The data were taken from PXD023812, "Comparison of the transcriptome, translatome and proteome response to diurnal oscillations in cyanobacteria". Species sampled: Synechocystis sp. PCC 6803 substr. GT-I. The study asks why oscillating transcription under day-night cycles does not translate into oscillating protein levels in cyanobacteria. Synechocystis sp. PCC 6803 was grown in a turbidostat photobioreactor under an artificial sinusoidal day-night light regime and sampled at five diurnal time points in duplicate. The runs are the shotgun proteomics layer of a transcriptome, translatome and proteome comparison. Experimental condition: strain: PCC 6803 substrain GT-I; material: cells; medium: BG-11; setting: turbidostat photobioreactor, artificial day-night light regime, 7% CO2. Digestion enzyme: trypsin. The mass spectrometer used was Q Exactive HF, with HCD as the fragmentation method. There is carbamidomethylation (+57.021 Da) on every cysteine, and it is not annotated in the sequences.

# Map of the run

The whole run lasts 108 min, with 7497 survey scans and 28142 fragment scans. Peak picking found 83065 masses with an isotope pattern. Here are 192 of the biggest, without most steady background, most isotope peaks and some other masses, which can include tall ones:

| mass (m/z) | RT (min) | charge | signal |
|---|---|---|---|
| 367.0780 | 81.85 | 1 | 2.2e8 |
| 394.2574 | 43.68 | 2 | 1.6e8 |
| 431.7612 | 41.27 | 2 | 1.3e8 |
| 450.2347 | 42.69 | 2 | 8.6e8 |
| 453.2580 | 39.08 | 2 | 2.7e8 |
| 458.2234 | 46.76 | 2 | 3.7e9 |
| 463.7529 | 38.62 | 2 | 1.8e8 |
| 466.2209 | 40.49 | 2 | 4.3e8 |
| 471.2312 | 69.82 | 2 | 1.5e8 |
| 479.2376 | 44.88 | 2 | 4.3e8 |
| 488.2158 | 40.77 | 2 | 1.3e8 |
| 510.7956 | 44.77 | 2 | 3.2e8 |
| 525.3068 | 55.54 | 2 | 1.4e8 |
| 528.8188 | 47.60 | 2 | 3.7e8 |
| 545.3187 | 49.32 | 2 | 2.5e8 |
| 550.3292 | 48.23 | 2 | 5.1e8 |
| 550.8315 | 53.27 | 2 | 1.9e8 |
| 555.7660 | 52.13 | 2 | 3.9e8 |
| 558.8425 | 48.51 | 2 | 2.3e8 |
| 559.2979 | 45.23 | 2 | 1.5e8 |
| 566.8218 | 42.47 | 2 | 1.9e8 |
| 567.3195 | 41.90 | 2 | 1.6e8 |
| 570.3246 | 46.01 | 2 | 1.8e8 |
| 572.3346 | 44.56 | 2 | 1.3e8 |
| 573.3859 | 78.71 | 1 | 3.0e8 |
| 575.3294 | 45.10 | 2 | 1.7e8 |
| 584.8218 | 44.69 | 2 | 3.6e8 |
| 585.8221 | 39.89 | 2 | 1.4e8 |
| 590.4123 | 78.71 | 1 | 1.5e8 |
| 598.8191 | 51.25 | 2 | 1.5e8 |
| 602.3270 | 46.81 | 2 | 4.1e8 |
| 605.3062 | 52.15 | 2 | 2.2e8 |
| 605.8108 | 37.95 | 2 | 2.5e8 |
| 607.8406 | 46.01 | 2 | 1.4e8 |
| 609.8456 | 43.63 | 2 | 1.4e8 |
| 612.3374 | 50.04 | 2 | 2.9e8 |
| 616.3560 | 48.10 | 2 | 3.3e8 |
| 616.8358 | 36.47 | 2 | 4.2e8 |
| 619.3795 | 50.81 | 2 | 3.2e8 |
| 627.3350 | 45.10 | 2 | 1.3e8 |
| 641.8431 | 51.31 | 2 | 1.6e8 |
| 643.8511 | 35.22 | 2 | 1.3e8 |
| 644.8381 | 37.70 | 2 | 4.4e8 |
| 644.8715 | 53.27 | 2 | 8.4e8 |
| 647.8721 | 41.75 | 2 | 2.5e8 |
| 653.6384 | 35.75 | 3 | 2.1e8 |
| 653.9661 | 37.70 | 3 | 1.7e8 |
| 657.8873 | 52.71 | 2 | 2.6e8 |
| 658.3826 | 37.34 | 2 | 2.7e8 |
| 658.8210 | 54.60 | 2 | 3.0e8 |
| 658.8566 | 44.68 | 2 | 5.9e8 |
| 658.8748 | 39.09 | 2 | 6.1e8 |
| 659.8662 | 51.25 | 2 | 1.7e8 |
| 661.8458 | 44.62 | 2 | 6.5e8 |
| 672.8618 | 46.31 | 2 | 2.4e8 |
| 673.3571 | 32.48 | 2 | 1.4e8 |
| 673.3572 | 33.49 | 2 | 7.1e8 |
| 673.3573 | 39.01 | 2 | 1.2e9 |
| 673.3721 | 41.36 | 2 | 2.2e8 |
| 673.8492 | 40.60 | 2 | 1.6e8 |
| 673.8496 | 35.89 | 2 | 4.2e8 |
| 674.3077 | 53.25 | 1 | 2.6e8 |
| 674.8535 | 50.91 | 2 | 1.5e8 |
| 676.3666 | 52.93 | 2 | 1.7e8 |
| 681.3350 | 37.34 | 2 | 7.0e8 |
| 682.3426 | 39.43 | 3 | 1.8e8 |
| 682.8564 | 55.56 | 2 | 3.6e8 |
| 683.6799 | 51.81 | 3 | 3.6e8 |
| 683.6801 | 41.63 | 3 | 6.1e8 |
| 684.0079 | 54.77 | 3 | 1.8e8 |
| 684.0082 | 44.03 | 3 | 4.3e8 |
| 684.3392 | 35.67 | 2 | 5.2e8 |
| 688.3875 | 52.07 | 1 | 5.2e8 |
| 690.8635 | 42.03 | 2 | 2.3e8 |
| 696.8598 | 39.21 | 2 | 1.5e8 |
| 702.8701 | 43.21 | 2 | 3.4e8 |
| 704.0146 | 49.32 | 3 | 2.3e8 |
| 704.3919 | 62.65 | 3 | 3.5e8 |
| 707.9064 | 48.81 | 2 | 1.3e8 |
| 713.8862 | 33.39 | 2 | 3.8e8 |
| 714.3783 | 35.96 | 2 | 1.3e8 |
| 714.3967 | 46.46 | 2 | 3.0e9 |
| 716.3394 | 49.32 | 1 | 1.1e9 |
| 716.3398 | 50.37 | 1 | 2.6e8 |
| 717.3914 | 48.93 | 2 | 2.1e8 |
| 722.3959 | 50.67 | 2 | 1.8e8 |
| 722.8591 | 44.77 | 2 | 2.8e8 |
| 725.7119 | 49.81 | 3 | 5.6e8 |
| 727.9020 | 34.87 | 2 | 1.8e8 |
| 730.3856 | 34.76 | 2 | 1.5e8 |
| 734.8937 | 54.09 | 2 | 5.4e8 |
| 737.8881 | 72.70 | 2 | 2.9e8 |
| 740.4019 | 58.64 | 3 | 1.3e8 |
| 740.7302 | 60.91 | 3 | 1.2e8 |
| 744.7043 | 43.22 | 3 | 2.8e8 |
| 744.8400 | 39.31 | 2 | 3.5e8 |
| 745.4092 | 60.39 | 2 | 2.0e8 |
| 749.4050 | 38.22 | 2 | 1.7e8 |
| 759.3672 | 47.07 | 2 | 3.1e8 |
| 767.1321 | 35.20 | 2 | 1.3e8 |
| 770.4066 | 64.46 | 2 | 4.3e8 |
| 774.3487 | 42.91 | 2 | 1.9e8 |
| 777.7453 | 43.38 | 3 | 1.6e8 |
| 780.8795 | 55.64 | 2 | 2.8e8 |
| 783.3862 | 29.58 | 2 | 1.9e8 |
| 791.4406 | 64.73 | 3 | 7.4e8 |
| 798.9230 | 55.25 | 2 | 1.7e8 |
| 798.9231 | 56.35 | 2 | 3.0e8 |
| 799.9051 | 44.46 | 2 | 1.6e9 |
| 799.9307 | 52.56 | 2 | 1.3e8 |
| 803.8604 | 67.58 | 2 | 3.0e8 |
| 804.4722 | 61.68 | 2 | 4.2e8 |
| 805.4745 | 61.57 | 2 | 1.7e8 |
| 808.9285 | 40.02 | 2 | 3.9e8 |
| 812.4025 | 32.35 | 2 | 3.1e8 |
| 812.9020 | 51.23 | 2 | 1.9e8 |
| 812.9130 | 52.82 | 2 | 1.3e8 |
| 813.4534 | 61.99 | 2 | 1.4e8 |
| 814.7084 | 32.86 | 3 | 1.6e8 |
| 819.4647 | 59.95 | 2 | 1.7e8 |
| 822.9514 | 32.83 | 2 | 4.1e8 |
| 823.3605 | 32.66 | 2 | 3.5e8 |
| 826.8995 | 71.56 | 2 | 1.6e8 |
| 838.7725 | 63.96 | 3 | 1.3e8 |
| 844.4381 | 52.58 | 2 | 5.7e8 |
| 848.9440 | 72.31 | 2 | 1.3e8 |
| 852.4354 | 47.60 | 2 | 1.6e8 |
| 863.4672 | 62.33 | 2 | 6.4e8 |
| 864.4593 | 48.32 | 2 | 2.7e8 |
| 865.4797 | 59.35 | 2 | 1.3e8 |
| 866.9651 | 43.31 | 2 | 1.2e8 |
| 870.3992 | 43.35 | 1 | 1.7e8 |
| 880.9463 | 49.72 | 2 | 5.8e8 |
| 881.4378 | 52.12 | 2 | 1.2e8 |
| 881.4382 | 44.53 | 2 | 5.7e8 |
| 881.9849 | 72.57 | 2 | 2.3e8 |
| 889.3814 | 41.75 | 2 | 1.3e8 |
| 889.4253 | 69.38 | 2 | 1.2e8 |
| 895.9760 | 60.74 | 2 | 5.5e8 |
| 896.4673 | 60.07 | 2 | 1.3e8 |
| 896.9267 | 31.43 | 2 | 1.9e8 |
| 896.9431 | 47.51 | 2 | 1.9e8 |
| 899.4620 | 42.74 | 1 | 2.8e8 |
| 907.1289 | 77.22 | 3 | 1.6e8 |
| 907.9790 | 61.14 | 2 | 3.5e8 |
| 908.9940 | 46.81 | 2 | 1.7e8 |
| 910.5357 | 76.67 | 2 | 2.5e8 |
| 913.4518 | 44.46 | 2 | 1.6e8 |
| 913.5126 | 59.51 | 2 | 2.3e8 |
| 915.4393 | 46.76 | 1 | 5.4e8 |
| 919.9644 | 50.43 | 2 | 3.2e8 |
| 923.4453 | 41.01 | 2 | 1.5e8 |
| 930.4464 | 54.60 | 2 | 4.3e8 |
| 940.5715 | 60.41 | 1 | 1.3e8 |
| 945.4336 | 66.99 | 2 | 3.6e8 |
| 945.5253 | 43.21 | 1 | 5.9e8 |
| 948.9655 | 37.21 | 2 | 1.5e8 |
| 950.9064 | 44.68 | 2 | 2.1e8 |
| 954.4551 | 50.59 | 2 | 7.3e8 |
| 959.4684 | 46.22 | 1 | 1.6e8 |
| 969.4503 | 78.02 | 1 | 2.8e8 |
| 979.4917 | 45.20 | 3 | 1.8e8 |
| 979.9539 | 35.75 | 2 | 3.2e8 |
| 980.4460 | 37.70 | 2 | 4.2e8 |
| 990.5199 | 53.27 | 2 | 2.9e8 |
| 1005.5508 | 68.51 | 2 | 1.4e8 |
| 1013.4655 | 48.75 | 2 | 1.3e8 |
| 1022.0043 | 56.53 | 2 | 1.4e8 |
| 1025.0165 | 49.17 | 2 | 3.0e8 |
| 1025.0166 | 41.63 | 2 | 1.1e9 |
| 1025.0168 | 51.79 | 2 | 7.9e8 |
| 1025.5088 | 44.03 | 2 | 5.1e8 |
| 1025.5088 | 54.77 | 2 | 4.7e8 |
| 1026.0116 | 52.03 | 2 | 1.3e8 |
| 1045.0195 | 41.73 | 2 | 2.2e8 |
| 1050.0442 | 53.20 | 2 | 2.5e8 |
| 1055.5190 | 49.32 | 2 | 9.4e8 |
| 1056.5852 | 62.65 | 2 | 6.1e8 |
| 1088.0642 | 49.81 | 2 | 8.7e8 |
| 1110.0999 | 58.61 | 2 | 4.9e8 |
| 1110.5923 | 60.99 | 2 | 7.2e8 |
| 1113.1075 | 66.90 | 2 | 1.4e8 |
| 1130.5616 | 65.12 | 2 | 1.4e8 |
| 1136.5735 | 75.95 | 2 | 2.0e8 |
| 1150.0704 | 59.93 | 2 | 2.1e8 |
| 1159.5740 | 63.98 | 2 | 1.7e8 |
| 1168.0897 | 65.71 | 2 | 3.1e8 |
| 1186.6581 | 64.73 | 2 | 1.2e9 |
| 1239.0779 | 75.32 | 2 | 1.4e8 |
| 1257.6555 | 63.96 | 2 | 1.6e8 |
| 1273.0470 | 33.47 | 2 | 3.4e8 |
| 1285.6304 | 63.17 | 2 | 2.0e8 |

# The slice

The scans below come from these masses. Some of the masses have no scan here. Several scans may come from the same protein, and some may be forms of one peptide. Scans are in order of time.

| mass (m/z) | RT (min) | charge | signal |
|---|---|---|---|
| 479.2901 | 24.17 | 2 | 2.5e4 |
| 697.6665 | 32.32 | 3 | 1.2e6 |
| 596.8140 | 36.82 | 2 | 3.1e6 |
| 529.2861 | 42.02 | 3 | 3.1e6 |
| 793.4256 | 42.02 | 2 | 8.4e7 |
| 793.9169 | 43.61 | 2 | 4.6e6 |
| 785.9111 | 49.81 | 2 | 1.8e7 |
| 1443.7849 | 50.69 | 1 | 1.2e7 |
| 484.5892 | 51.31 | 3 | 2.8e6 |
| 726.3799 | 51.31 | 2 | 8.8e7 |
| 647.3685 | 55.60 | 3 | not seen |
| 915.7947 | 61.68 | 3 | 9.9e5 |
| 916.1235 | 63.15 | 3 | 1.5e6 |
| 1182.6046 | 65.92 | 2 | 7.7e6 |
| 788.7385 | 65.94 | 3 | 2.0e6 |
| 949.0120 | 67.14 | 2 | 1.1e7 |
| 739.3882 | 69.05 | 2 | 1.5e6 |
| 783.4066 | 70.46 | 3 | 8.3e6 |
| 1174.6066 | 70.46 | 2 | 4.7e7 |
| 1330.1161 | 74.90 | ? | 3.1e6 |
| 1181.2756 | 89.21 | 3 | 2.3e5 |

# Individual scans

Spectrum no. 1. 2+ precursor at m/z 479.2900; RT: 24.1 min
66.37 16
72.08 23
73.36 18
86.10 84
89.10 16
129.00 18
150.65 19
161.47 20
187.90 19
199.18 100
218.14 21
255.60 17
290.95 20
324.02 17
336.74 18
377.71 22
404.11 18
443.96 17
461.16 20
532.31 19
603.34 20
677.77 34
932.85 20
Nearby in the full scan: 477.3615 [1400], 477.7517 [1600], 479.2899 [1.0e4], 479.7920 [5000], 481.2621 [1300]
Marked peaks: immonium L/I 86.10, a2 199.18, y5 532.31, y6 603.34
Assignment: IIQAGSQLK
P(correct): 90%
Other contenders: none close
Source protein: D-3-phosphoglycerate dehydrogenase (serA, P73821)

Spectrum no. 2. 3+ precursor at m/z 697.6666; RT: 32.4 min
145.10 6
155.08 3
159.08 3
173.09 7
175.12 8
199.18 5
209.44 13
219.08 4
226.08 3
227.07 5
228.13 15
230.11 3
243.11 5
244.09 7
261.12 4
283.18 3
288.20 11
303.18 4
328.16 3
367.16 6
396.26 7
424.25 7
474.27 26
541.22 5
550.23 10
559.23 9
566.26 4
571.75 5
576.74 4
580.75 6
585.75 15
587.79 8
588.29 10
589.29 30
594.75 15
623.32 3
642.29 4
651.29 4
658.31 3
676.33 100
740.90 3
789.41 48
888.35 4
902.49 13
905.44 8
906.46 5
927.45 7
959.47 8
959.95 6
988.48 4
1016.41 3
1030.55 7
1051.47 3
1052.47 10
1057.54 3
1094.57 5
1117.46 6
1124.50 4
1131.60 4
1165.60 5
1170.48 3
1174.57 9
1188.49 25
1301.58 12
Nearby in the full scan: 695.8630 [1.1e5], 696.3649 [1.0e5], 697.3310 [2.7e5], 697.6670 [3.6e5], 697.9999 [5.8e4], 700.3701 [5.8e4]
Marked peaks: a2 145.10, b2-H2O 155.08, internal-TG 159.08, b2 173.09, y1 175.12, b3 230.11, y2 288.20, y4 474.27, b12-H2O++ 550.23, b12++ 559.23, b13-H2O++ 585.75, y5 589.29, b13++ 594.75, b14-H2O++ 642.29, b14++ 651.29, y6-H2O 658.31, y6 676.33, y7 789.41, b9 888.35, y8 902.49, y10 1030.55, b12 1117.46, b13-CH4SO 1124.50, y11 1131.60, b13-H2O 1170.48, b13 1188.49, b14 1301.58
Assignment: ATGTM[Oxidation]GEHSATGALLSN[Deamidated]GEIR at M+1
P(correct): 80%
Other contenders: none close
Source protein: D-3-phosphoglycerate dehydrogenase (serA, P73821), if the peptide is right

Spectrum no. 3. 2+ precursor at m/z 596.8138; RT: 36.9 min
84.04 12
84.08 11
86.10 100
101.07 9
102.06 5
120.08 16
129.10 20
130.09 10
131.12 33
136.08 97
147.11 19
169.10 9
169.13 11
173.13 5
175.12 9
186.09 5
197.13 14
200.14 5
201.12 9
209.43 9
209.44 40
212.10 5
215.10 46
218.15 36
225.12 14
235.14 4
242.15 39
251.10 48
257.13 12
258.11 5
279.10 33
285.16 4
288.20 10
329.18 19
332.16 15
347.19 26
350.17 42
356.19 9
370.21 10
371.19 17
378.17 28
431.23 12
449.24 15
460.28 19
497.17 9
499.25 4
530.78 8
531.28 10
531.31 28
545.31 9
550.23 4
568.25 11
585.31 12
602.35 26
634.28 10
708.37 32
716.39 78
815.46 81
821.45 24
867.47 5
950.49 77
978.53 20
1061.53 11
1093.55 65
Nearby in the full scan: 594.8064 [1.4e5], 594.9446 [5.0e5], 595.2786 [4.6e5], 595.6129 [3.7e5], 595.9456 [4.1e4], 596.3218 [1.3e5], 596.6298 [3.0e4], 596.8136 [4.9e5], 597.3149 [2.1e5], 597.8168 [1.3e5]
Marked peaks: immonium E-H2O 84.04, immonium K-NH3 84.08, immonium L/I 86.10, immonium E 102.06, y1-H2O 129.10, y1-NH3 130.09, immonium Y 136.08, y1 147.11, internal-NA 186.09, y2-H2O 200.14, y2-NH3 201.12, b2 215.10, y2 218.15, internal-N[Deamidated]Y-CO 251.10, internal-NAA 257.13, internal-N[Deamidated]Y 279.10, internal-VNA 285.16, y3-H2O 329.18, y3 347.19, a3 350.17, internal-VNAA 356.19, internal-NAAI 370.21, b3 378.17, y4 460.28, y5 531.31, y6 602.35, y7 716.39, y8 815.46, y9 978.53, y10 1093.55
Assignment: VN[Deamidated]YVNAAIEAK
P(correct): 99%
Other contenders: none close
Source protein: D-3-phosphoglycerate dehydrogenase (serA, P73821)

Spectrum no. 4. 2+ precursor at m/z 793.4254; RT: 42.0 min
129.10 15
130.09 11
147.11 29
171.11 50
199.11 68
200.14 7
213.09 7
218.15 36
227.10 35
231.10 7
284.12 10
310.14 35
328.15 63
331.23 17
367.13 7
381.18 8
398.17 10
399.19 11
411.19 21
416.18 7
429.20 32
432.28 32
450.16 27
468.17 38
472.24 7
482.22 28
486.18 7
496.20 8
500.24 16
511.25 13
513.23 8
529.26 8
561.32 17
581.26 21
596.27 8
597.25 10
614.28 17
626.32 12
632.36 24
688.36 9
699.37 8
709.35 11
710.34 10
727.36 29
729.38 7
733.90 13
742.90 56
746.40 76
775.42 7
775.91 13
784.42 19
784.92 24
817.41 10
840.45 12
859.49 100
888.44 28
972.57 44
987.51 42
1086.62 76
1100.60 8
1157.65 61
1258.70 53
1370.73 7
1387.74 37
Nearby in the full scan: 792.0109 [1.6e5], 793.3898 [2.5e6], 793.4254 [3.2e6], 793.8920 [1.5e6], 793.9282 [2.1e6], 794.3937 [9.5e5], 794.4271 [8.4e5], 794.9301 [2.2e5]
Marked peaks: y1-H2O 129.10, y1-NH3 130.09, y1 147.11, a2 171.11, b2 199.11, y2-H2O 200.14, internal-ET-H2O 213.09, y2 218.15, internal-PE 227.10, internal-ET 231.10, b3-H2O 310.14, b3 328.15, y3 331.23, internal-PETA 399.19, b4-H2O 411.19, internal-ETAN 416.18, b4 429.20, y4 432.28, a5 472.24, b5-H2O 482.22, b5 500.24, internal-PETAN 513.23, y5 561.32, b6-H2O 596.27, b6-NH3 597.25, b6 614.28, internal-PETANL 626.32, y6 632.36, a7 699.37, b7-H2O 709.35, b7-NH3 710.34, b7 727.36, y7-NH3 729.38, y14-H2O++ 733.90, y14++ 742.90, y7 746.40, p-H2O++ 784.42, p-NH3++ 784.92, b8 840.45, y8 859.49, y9 972.57, y10 1086.62, y11 1157.65, y12 1258.70, y13-NH3 1370.73, y13 1387.74
Assignment: TPETANLINAETLAK
P(correct): 99%
Other contenders: none close
Source protein: D-3-phosphoglycerate dehydrogenase (serA, P73821)

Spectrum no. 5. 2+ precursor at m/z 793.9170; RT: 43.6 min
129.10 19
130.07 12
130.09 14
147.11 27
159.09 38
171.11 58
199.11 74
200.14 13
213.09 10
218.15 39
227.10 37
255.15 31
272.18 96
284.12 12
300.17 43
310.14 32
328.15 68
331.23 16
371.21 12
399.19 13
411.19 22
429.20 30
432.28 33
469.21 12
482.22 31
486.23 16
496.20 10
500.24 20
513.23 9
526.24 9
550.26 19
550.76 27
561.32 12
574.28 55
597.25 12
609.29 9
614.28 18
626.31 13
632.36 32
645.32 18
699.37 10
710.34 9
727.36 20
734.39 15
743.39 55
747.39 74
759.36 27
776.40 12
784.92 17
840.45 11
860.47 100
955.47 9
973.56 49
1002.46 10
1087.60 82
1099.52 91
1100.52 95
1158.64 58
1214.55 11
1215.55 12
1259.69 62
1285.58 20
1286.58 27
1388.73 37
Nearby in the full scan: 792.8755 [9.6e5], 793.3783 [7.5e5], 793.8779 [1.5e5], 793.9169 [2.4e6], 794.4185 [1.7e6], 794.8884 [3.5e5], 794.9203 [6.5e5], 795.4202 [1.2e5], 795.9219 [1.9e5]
Compared with scan 4, this peptide measures about 0.98 Da heavier. The peaks in common include that scan's b7, b8, y1, y2, y3, y4, y5 and y6. Moved by the same mass: scan 4's y7 to 747.39, y8 to 860.47, y9 to 973.56, y10 to 1087.60, y11 to 1158.64.
Marked peaks: y1-H2O 129.10, y1-NH3 130.09, y1 147.11, a2 171.11, b2 199.11, y2 218.15, internal-PE 227.10, b3-H2O 310.14, b3 328.15, y3 331.23, internal-PETA 399.19, b4-H2O 411.19, b4 429.20, y4 432.28, b5-H2O 482.22, b5 500.24, internal-PETAN 513.23, y5 561.32, b6-NH3 597.25, b6 614.28, internal-PETANL 626.31, y6 632.36, a7 699.37, b7-NH3 710.34, b7 727.36, y14-H2O++ 734.39, y14++ 743.39, y7 747.39, p-H2O++ 784.92, b8 840.45, y8 860.47, b9 955.47, y9 973.56, y10 1087.60, y11 1158.64, y12 1259.69, y13 1388.73
Assignment: TPETANLIN[Deamidated]AETLAK
P(correct): 99%
Other contenders: none close
Source protein: D-3-phosphoglycerate dehydrogenase (serA, P73821)

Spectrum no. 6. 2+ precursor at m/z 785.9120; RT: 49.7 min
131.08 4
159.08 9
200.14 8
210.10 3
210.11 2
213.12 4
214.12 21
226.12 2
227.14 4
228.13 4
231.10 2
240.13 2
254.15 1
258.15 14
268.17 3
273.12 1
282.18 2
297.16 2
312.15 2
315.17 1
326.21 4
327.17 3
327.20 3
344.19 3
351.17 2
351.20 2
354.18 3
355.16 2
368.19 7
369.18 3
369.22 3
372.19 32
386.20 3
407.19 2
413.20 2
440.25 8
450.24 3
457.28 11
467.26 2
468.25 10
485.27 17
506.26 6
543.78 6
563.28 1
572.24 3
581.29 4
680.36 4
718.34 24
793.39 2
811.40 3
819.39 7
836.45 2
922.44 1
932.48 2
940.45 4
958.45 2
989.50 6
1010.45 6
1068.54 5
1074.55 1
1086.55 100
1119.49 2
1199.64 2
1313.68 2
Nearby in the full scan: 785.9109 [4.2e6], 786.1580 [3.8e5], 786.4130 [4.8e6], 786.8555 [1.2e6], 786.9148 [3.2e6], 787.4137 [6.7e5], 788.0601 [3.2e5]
Marked peaks: a2 131.08, b2 159.08, internal-NI-CO 200.14, internal-VN 214.12, internal-NI 228.13, b3-H2O 240.13, b3 258.15, internal-IPG 268.17, internal-PDV 312.15, internal-VNI 327.20, a4 344.19, b4-H2O 354.18, b4-NH3 355.16, internal-PGLT 369.22, b4 372.19, y3 407.19, internal-TPDV 413.20, a5 457.28, b5-H2O 467.26, b5-NH3 468.25, b5 485.27, y4 506.26, y10++ 543.78, internal-PDVME 572.24, internal-PGLTPD 581.29, y6 718.34, y7 819.39, b9-NH3 836.45, y8 932.48, y9 989.50, y10-H2O 1068.54, y10 1086.55, y11 1199.64, y12 1313.68
Assignment: SAVNIPGLTPDVMEK
P(correct): 99%
Other contenders: none close
Source protein: D-3-phosphoglycerate dehydrogenase (serA, P73821)

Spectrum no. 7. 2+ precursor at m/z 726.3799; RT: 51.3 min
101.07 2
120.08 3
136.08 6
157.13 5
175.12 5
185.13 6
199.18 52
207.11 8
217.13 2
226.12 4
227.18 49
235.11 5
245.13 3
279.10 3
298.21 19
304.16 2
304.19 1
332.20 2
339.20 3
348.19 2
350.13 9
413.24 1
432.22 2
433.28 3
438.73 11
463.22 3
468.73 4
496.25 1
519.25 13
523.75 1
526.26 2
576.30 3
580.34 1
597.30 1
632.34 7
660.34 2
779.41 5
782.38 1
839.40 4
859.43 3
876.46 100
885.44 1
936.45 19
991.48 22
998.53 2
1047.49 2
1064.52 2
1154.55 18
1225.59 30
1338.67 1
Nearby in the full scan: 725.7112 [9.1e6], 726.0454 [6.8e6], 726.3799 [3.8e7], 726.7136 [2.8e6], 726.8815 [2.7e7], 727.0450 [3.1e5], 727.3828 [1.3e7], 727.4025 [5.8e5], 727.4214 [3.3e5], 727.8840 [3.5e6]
Marked peaks: immonium Q 101.07, immonium F 120.08, immonium Y 136.08, internal-LA-CO 157.13, y1 175.12, internal-LA 185.13, a2 199.18, internal-AY-CO 207.11, internal-PF-CO 217.13, b2 227.18, internal-AY 235.11, internal-PF 245.13, internal-YD 279.10, b3 298.21, y2 304.16, internal-LAY 348.19, internal-AYD 350.13, y3 432.22, y7++ 438.73, internal-LAYD 463.22, y8++ 496.25, y4 519.25, b5 576.30, y5 632.34, y6 779.41, y7-NH3 859.43, y7 876.46, y8 991.48, y9 1154.55, y10 1225.59, y11 1338.67
Assignment: LLAYDPFISQER
P(correct): 99%
Other contenders: none close
Source protein: D-3-phosphoglycerate dehydrogenase (serA, P73821)

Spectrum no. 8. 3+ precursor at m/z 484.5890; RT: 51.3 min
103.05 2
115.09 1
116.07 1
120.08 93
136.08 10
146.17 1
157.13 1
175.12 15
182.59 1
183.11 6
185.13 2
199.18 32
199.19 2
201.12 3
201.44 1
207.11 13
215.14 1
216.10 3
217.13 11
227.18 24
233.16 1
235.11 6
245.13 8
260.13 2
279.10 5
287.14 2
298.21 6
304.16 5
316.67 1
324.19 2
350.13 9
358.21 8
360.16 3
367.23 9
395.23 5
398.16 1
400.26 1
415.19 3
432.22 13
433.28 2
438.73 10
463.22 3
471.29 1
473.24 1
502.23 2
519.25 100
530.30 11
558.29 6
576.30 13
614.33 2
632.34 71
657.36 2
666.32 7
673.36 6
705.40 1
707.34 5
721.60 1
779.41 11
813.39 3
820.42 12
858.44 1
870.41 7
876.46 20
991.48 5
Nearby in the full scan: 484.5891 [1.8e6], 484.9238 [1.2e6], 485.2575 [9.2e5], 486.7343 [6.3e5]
Same neutral mass as scan 7, in a different charge state and at about the same time. The peaks in common include scan 7's y2, y3, y4, y5, y6, y7, y7++ and y8.
Marked peaks: immonium F 120.08, immonium Y 136.08, internal-LA-CO 157.13, y1 175.12, internal-IS-H2O 183.11, internal-LA 185.13, a2 199.18, internal-IS 201.12, internal-AY-CO 207.11, internal-SQ 216.10, internal-PF-CO 217.13, b2 227.18, internal-AY 235.11, internal-PF 245.13, y4++ 260.13, internal-YD 279.10, y2-NH3 287.14, b3 298.21, y2 304.16, y5++ 316.67, internal-AYD 350.13, internal-PFI 358.21, internal-DPF 360.16, y3-NH3 415.19, y3 432.22, y7++ 438.73, internal-LAYD 463.22, internal-DPFI 473.24, y4-NH3 502.23, y4 519.25, b5-H2O 558.29, b5 576.30, y5-H2O 614.33, y5 632.34, b6 673.36, y6 779.41, b7 820.42, y7-H2O 858.44, y7 876.46, y8 991.48
Assignment: LLAYDPFISQER
P(correct): 99%
Other contenders: none close
Source protein: D-3-phosphoglycerate dehydrogenase (serA, P73821)

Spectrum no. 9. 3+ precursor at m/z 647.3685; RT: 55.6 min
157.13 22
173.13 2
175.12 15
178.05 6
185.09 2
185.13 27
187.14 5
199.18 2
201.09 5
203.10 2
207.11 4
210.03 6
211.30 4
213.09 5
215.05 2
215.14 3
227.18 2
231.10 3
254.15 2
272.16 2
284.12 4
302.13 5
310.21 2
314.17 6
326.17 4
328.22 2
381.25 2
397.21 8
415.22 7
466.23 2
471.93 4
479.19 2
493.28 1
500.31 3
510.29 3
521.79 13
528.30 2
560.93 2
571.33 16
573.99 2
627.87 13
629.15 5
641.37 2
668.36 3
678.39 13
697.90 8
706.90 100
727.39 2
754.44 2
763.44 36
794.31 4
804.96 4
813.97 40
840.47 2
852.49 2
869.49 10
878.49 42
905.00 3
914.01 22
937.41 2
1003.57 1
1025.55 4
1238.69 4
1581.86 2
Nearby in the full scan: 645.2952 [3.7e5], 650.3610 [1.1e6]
Marked peaks: a2 157.13, y1 175.12, b2 185.13, internal-TL-CO 187.14, internal-AE 201.09, internal-ET-CO 203.10, internal-ET-H2O 213.09, internal-TL 215.14, internal-ET 231.10, internal-TLG-H2O 254.15, internal-TLG 272.16, internal-AET-H2O 284.12, internal-AET 302.13, b3 314.17, b4-H2O 397.21, b4 415.22, y9++ 493.28, a5 500.31, b5-H2O 510.29, y10++ 521.79, b5 528.30, y11++ 571.33, y12++ 627.87, p-H2O+++ 641.37, b7-H2O 668.36, y13++ 678.39, y14-H2O++ 697.90, y14++ 706.90, y7-NH3 727.39, y15-H2O++ 754.44, y15++ 763.44, y16-H2O++ 804.96, y16++ 813.97, y8-NH3 840.47, y17-H2O++ 869.49, y17++ 878.49, y18-H2O++ 905.00, y18++ 914.01, y10-NH3 1025.55
Assignment: LAETLGTLVGQLAGGRIDR
P(correct): 99%
Other contenders: none close
Source protein: D-3-phosphoglycerate dehydrogenase (serA, P73821)

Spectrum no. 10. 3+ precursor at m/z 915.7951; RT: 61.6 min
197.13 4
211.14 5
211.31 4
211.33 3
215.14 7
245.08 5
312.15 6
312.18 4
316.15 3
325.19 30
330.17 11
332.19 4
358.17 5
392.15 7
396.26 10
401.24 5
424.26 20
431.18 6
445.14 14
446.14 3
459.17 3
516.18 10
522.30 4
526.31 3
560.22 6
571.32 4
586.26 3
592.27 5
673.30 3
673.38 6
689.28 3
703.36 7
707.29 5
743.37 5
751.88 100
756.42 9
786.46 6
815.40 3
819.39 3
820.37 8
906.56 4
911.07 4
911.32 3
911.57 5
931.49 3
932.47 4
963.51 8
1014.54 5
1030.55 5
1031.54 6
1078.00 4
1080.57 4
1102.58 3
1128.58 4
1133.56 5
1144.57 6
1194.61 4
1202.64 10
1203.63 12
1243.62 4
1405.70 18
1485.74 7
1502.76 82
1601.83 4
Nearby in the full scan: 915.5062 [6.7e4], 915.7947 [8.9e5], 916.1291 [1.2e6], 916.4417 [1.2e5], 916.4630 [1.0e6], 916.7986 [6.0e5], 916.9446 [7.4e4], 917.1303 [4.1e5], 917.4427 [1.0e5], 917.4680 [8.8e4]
Marked peaks: b2-H2O 197.13, internal-PI 211.14, b2 215.14, internal-DE 245.08, b3-H2O 312.15, y2 312.18, internal-TDV 316.15, internal-PIN 325.19, b3 330.17, internal-DEF 392.15, internal-PINV 424.26, internal-TDVD 431.18, internal-DVDE 459.17, y4 526.31, internal-PPNNY 586.26, b6 673.30, y5 673.38, y11++ 703.36, y12-NH3++ 743.37, y12++ 751.88, y6 786.46, b7 820.37, y16++ 963.51, y8 1080.57, y9 1194.61, b11 1243.62, y11 1405.70, y12-NH3 1485.74, y12 1502.76, y13 1601.83
Assignment: ITDVDEFPINVPPNNYMLFTLHR
P(correct): 99%
Other contenders: none close
Source protein: D-3-phosphoglycerate dehydrogenase (serA, P73821)

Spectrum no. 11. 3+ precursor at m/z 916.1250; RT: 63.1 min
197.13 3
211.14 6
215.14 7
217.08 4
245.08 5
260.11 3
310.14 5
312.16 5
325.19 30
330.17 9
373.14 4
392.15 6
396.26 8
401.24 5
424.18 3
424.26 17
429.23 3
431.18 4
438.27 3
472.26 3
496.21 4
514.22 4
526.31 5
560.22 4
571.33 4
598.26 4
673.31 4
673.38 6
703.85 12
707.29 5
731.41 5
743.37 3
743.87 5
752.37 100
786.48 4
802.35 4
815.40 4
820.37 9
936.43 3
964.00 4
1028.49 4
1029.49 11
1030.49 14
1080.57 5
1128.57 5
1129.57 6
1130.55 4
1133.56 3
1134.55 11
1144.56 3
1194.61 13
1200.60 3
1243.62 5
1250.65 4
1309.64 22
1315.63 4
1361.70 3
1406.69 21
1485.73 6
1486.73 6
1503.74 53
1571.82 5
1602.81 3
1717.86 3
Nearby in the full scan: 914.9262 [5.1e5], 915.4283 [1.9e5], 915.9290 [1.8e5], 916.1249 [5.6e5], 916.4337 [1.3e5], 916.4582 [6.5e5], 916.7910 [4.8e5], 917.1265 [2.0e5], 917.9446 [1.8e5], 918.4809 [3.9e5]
Against scan 10, the neutral mass is about 0.99 Da heavier. The peaks in common include scan 10's b3, b6, b7, b11, y4, y5, y8 and y9. Moved by the same mass, divided by the ion's charge: that scan's y11 to 1406.69, y11++ to 703.85, y12 to 1503.74, y12++ to 752.37, y13 to 1602.81.
Marked peaks: b2-H2O 197.13, internal-PI 211.14, b2 215.14, internal-TD 217.08, internal-DE 245.08, internal-PPN[Deamidated] 310.14, b3-H2O 312.16, internal-PIN 325.19, b3 330.17, internal-DEF 392.15, a4 401.24, internal-PPN[Deamidated]N 424.18, internal-PINV 424.26, b4 429.23, internal-TDVD 431.18, internal-FPIN 472.26, y4 526.31, b6 673.31, y5 673.38, y11++ 703.85, y12-H2O++ 743.37, y12-NH3++ 743.87, y12++ 752.37, b7-H2O 802.35, b7 820.37, y16++ 964.00, y8 1080.57, b10 1144.56, y9 1194.61, b11 1243.62, y10 1309.64, y11 1406.69, y12-H2O 1485.73, y12-NH3 1486.73, y12 1503.74, y13 1602.81
Assignment: ITDVDEFPINVPPN[Deamidated]NYMLFTLHR
P(correct): 95%
Other contenders: none close
Source protein: D-3-phosphoglycerate dehydrogenase (serA, P73821)

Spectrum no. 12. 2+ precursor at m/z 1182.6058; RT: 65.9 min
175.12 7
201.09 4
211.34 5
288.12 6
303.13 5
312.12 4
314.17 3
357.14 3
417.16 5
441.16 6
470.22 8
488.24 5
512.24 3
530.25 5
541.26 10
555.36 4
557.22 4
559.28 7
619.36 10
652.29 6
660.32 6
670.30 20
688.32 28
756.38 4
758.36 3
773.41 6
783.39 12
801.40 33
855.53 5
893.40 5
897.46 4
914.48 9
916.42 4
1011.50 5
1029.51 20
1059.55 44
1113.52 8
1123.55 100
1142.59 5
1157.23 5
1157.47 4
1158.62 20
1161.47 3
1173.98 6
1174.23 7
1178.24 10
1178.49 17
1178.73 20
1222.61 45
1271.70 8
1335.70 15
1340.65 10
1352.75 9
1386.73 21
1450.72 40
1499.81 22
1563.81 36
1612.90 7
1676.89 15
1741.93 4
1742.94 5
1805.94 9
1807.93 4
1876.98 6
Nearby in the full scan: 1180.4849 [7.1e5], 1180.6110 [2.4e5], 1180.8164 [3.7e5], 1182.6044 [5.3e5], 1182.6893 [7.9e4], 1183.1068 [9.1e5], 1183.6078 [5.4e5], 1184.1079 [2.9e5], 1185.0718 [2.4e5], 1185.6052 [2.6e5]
Marked peaks: y1 175.12, internal-EA 201.09, internal-SEA 288.12, internal-AEI 314.17, internal-SEAE 417.16, b5-H2O 470.22, b5 488.24, b6-H2O 541.26, y5-CH4SO 555.36, b6 559.28, y5 619.36, a7 660.32, b7-H2O 670.30, b7 688.32, y13-H2O++ 773.41, b8-H2O 783.39, b8 801.40, y7 897.46, b9 914.48, b10-H2O 1011.50, b10 1029.51, y9-CH4SO 1059.55, y9 1123.55, b11 1142.59, y10-CH4SO 1158.62, y10 1222.61, y11-CH4SO 1271.70, y11 1335.70, y12-CH4SO 1386.73, y12 1450.72, y13-CH4SO 1499.81, y13 1563.81, y14-CH4SO 1612.90, y14 1676.89, y15-CH4SO 1741.93, y15-CH4SO iso1 1742.94, y15 1805.94, y16 1876.98
Assignment: TGLSEAEIIDIVPEYDAIM[Oxidation]LR
P(correct): 99%
Other contenders: none close
Source protein: D-3-phosphoglycerate dehydrogenase (serA, P73821)

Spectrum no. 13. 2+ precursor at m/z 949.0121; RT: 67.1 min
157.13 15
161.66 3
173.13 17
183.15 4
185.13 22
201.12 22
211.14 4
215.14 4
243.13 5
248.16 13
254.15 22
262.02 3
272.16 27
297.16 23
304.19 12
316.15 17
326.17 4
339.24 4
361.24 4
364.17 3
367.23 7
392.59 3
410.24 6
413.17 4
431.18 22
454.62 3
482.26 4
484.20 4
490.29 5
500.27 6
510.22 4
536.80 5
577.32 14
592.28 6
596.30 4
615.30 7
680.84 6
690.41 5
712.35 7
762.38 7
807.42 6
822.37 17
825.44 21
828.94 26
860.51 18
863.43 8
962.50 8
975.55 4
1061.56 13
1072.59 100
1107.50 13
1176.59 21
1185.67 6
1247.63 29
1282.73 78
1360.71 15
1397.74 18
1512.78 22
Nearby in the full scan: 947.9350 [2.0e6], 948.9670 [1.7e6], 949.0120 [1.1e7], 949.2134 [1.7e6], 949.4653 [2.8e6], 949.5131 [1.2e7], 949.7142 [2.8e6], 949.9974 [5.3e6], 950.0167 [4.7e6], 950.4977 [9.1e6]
Marked peaks: a2 157.13, internal-LS-CO 173.13, internal-PL-CO 183.15, b2 185.13, internal-LS 201.12, internal-PL 211.14, internal-IT 215.14, internal-EI 243.13, y2 248.16, b3-H2O 254.15, b3 272.16, internal-SLD 316.15, internal-DPL 326.17, y3 361.24, b4-H2O 367.23, internal-SLDD 431.18, b5-H2O 482.26, y4 490.29, b5 500.27, y10++ 536.80, y5 577.32, b6 615.30, y6 690.41, b7 712.35, b8-H2O 807.42, b8 825.44, y8 860.51, y10 1072.59, y11 1185.67, y12 1282.73, y13 1397.74, y14 1512.78
Assignment: ALSLDDPLPDGLLSEITK
P(correct): 99%
Other contenders: none close
Source protein: D-3-phosphoglycerate dehydrogenase (serA, P73821)

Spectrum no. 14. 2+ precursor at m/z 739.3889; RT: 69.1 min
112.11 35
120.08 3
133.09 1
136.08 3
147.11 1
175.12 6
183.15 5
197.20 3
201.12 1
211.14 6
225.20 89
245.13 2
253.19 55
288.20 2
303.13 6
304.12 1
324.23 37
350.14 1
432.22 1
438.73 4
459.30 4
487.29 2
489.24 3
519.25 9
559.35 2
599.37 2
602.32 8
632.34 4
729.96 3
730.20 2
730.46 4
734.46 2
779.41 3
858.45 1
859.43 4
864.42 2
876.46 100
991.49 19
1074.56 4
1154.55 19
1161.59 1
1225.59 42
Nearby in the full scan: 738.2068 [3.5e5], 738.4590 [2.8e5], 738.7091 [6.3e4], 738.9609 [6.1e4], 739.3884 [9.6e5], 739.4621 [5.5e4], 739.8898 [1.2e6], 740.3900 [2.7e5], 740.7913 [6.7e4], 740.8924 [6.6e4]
Relative to scan 7, the neutral mass is about 26.02 Da heavier. Shared peaks include that scan's y4, y5, y6, y7, y7++, y8, y9 and y10. Shifted by that mass: that scan's b2 to 253.19, b3 to 324.23, b5 to 602.32.
Marked peaks: a1 112.11, immonium F 120.08, immonium Y 136.08, y1 175.12, internal-IS 201.12, a2 225.20, internal-PF 245.13, b2 253.19, b3 324.23, internal-AYD 350.14, y3 432.22, y7++ 438.73, a4 459.30, b4 487.29, y4 519.25, b5 602.32, y5 632.34, y6 779.41, y7-H2O 858.45, y7-NH3 859.43, y7 876.46, y8 991.49, y9 1154.55, y10 1225.59
Assignment: [Delta:H(2)C(2)]-LLAYDPFISQER
P(correct): 85%
Other contenders: none close
Source protein: D-3-phosphoglycerate dehydrogenase (serA, P73821)

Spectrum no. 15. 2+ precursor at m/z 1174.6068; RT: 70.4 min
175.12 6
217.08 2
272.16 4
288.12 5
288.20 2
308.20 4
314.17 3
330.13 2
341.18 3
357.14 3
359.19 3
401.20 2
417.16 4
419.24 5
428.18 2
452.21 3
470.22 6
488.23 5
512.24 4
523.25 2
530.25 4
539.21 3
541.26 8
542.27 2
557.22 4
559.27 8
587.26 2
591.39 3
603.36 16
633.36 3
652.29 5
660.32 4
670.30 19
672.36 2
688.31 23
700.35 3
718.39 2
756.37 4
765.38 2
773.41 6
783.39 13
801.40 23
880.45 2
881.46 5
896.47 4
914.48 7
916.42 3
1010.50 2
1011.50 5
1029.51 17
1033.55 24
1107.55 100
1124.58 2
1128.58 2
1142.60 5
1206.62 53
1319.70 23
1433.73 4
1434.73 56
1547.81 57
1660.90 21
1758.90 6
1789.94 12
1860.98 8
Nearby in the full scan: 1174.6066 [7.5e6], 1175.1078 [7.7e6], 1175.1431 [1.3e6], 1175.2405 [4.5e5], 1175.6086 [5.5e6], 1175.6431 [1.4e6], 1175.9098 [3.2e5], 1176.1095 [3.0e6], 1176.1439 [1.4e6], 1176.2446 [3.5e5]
Relative to scan 12, this peptide measures about 16.00 Da lighter. The peaks in common include scan 12's b5, b6, b7, b8, b9, b10, b11 and y1. Moved by the same mass: that scan's y5 to 603.36, y7 to 881.46, y9 to 1107.55, y10 to 1206.62, y11 to 1319.70.
Marked peaks: y1 175.12, internal-SE 217.08, b3 272.16, internal-SEA 288.12, y2 288.20, internal-AEI 314.17, internal-EAE 330.13, b4-H2O 341.18, b4 359.19, internal-LSEA 401.20, internal-SEAE 417.16, y3 419.24, b5-H2O 470.22, b5 488.23, b6-H2O 541.26, b6 559.27, y5 603.36, a7 660.32, b7-H2O 670.30, b7 688.31, y6 718.39, a8 773.41, b8-H2O 783.39, b8 801.40, y7 881.46, b9-H2O 896.47, b9 914.48, y8 1010.50, b10-H2O 1011.50, b10 1029.51, y9 1107.55, b11-H2O 1124.58, b11 1142.60, y10 1206.62, y11 1319.70, y12 1434.73, y13 1547.81, y14 1660.90, y15 1789.94, y16 1860.98
Assignment: TGLSEAEIIDIVPEYDAIMLR
P(correct): 99%
Other contenders: none close
Source protein: D-3-phosphoglycerate dehydrogenase (serA, P73821)

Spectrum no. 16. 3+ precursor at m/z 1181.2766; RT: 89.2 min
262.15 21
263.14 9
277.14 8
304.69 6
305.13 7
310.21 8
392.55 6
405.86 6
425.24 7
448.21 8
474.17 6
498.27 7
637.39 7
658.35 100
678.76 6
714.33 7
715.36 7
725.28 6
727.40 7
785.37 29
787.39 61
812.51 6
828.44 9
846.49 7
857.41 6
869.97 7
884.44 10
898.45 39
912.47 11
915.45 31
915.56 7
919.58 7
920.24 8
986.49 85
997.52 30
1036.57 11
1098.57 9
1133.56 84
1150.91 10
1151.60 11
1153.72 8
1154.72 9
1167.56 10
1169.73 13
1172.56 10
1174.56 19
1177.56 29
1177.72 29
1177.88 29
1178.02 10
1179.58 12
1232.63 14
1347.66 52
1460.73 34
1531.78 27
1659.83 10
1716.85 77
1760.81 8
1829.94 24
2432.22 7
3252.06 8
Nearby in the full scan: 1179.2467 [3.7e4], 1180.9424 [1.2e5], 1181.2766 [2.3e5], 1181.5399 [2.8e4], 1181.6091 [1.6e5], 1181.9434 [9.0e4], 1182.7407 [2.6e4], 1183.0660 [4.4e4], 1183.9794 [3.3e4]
Marked peaks: y2 262.15, y4 448.21, y6 658.35, b7 714.33, b8 785.37, y7 787.39, b9 898.45, y8 915.45, y9 986.49, b10 997.52, b11 1098.57, y10 1133.56, b12-H2O 1151.60, y11 1232.63, y12 1347.66, y13 1460.73, y14 1531.78, y16 1659.83, y17 1716.85, y18 1829.94
Assignment: GGIIDEEALVTAIETAQIGGAALDVFAQEPLGESR at M+1
P(correct): 99%
Other contenders: none close
Source protein: D-3-phosphoglycerate dehydrogenase (serA, P73821)

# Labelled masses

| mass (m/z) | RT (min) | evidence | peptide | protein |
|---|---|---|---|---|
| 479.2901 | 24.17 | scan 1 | IIQAGSQLK | serA |
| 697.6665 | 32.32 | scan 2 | ATGTM[Oxidation]GEHSATGALLSN[Deamidated]GEIR at M+1 (uncertain) | serA, if the peptide is right |
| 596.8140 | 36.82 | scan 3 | VN[Deamidated]YVNAAIEAK | serA |
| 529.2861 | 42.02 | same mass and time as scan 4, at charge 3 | TPETANLINAETLAK | serA |
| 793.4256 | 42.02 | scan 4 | TPETANLINAETLAK | serA |
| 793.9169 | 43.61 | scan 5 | TPETANLIN[Deamidated]AETLAK | serA |
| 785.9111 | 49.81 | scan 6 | SAVNIPGLTPDVMEK | serA |
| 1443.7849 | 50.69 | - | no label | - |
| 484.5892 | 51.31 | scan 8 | LLAYDPFISQER | serA |
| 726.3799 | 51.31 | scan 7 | LLAYDPFISQER | serA |
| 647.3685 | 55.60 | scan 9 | LAETLGTLVGQLAGGRIDR | serA |
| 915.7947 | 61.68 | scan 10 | ITDVDEFPINVPPNNYMLFTLHR | serA |
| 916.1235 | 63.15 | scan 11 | ITDVDEFPINVPPN[Deamidated]NYMLFTLHR | serA |
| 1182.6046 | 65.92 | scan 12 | TGLSEAEIIDIVPEYDAIM[Oxidation]LR | serA |
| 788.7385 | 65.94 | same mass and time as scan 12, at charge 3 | TGLSEAEIIDIVPEYDAIM[Oxidation]LR | serA |
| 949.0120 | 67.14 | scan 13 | ALSLDDPLPDGLLSEITK | serA |
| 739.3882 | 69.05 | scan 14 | [Delta:H(2)C(2)]-LLAYDPFISQER | serA |
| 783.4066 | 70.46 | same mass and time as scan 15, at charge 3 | TGLSEAEIIDIVPEYDAIMLR | serA |
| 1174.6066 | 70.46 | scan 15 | TGLSEAEIIDIVPEYDAIMLR | serA |
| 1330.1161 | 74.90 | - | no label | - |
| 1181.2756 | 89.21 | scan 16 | GGIIDEEALVTAIETAQIGGAALDVFAQEPLGESR at M+1 | serA |

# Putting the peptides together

- Scans 1, 3, 4, 5, 6, 7, 8, 9, 10, 11, 12, 13, 14, 15 and 16: 10 peptides of D-3-phosphoglycerate dehydrogenase (serA, P73821). These scans cover residues 56-76, 85-93, 193-204, 232-246, 259-293, 336-350, 357-375, 410-420, 466-488 and 525-542 of its 554 residues. Scan 2 may belong here too.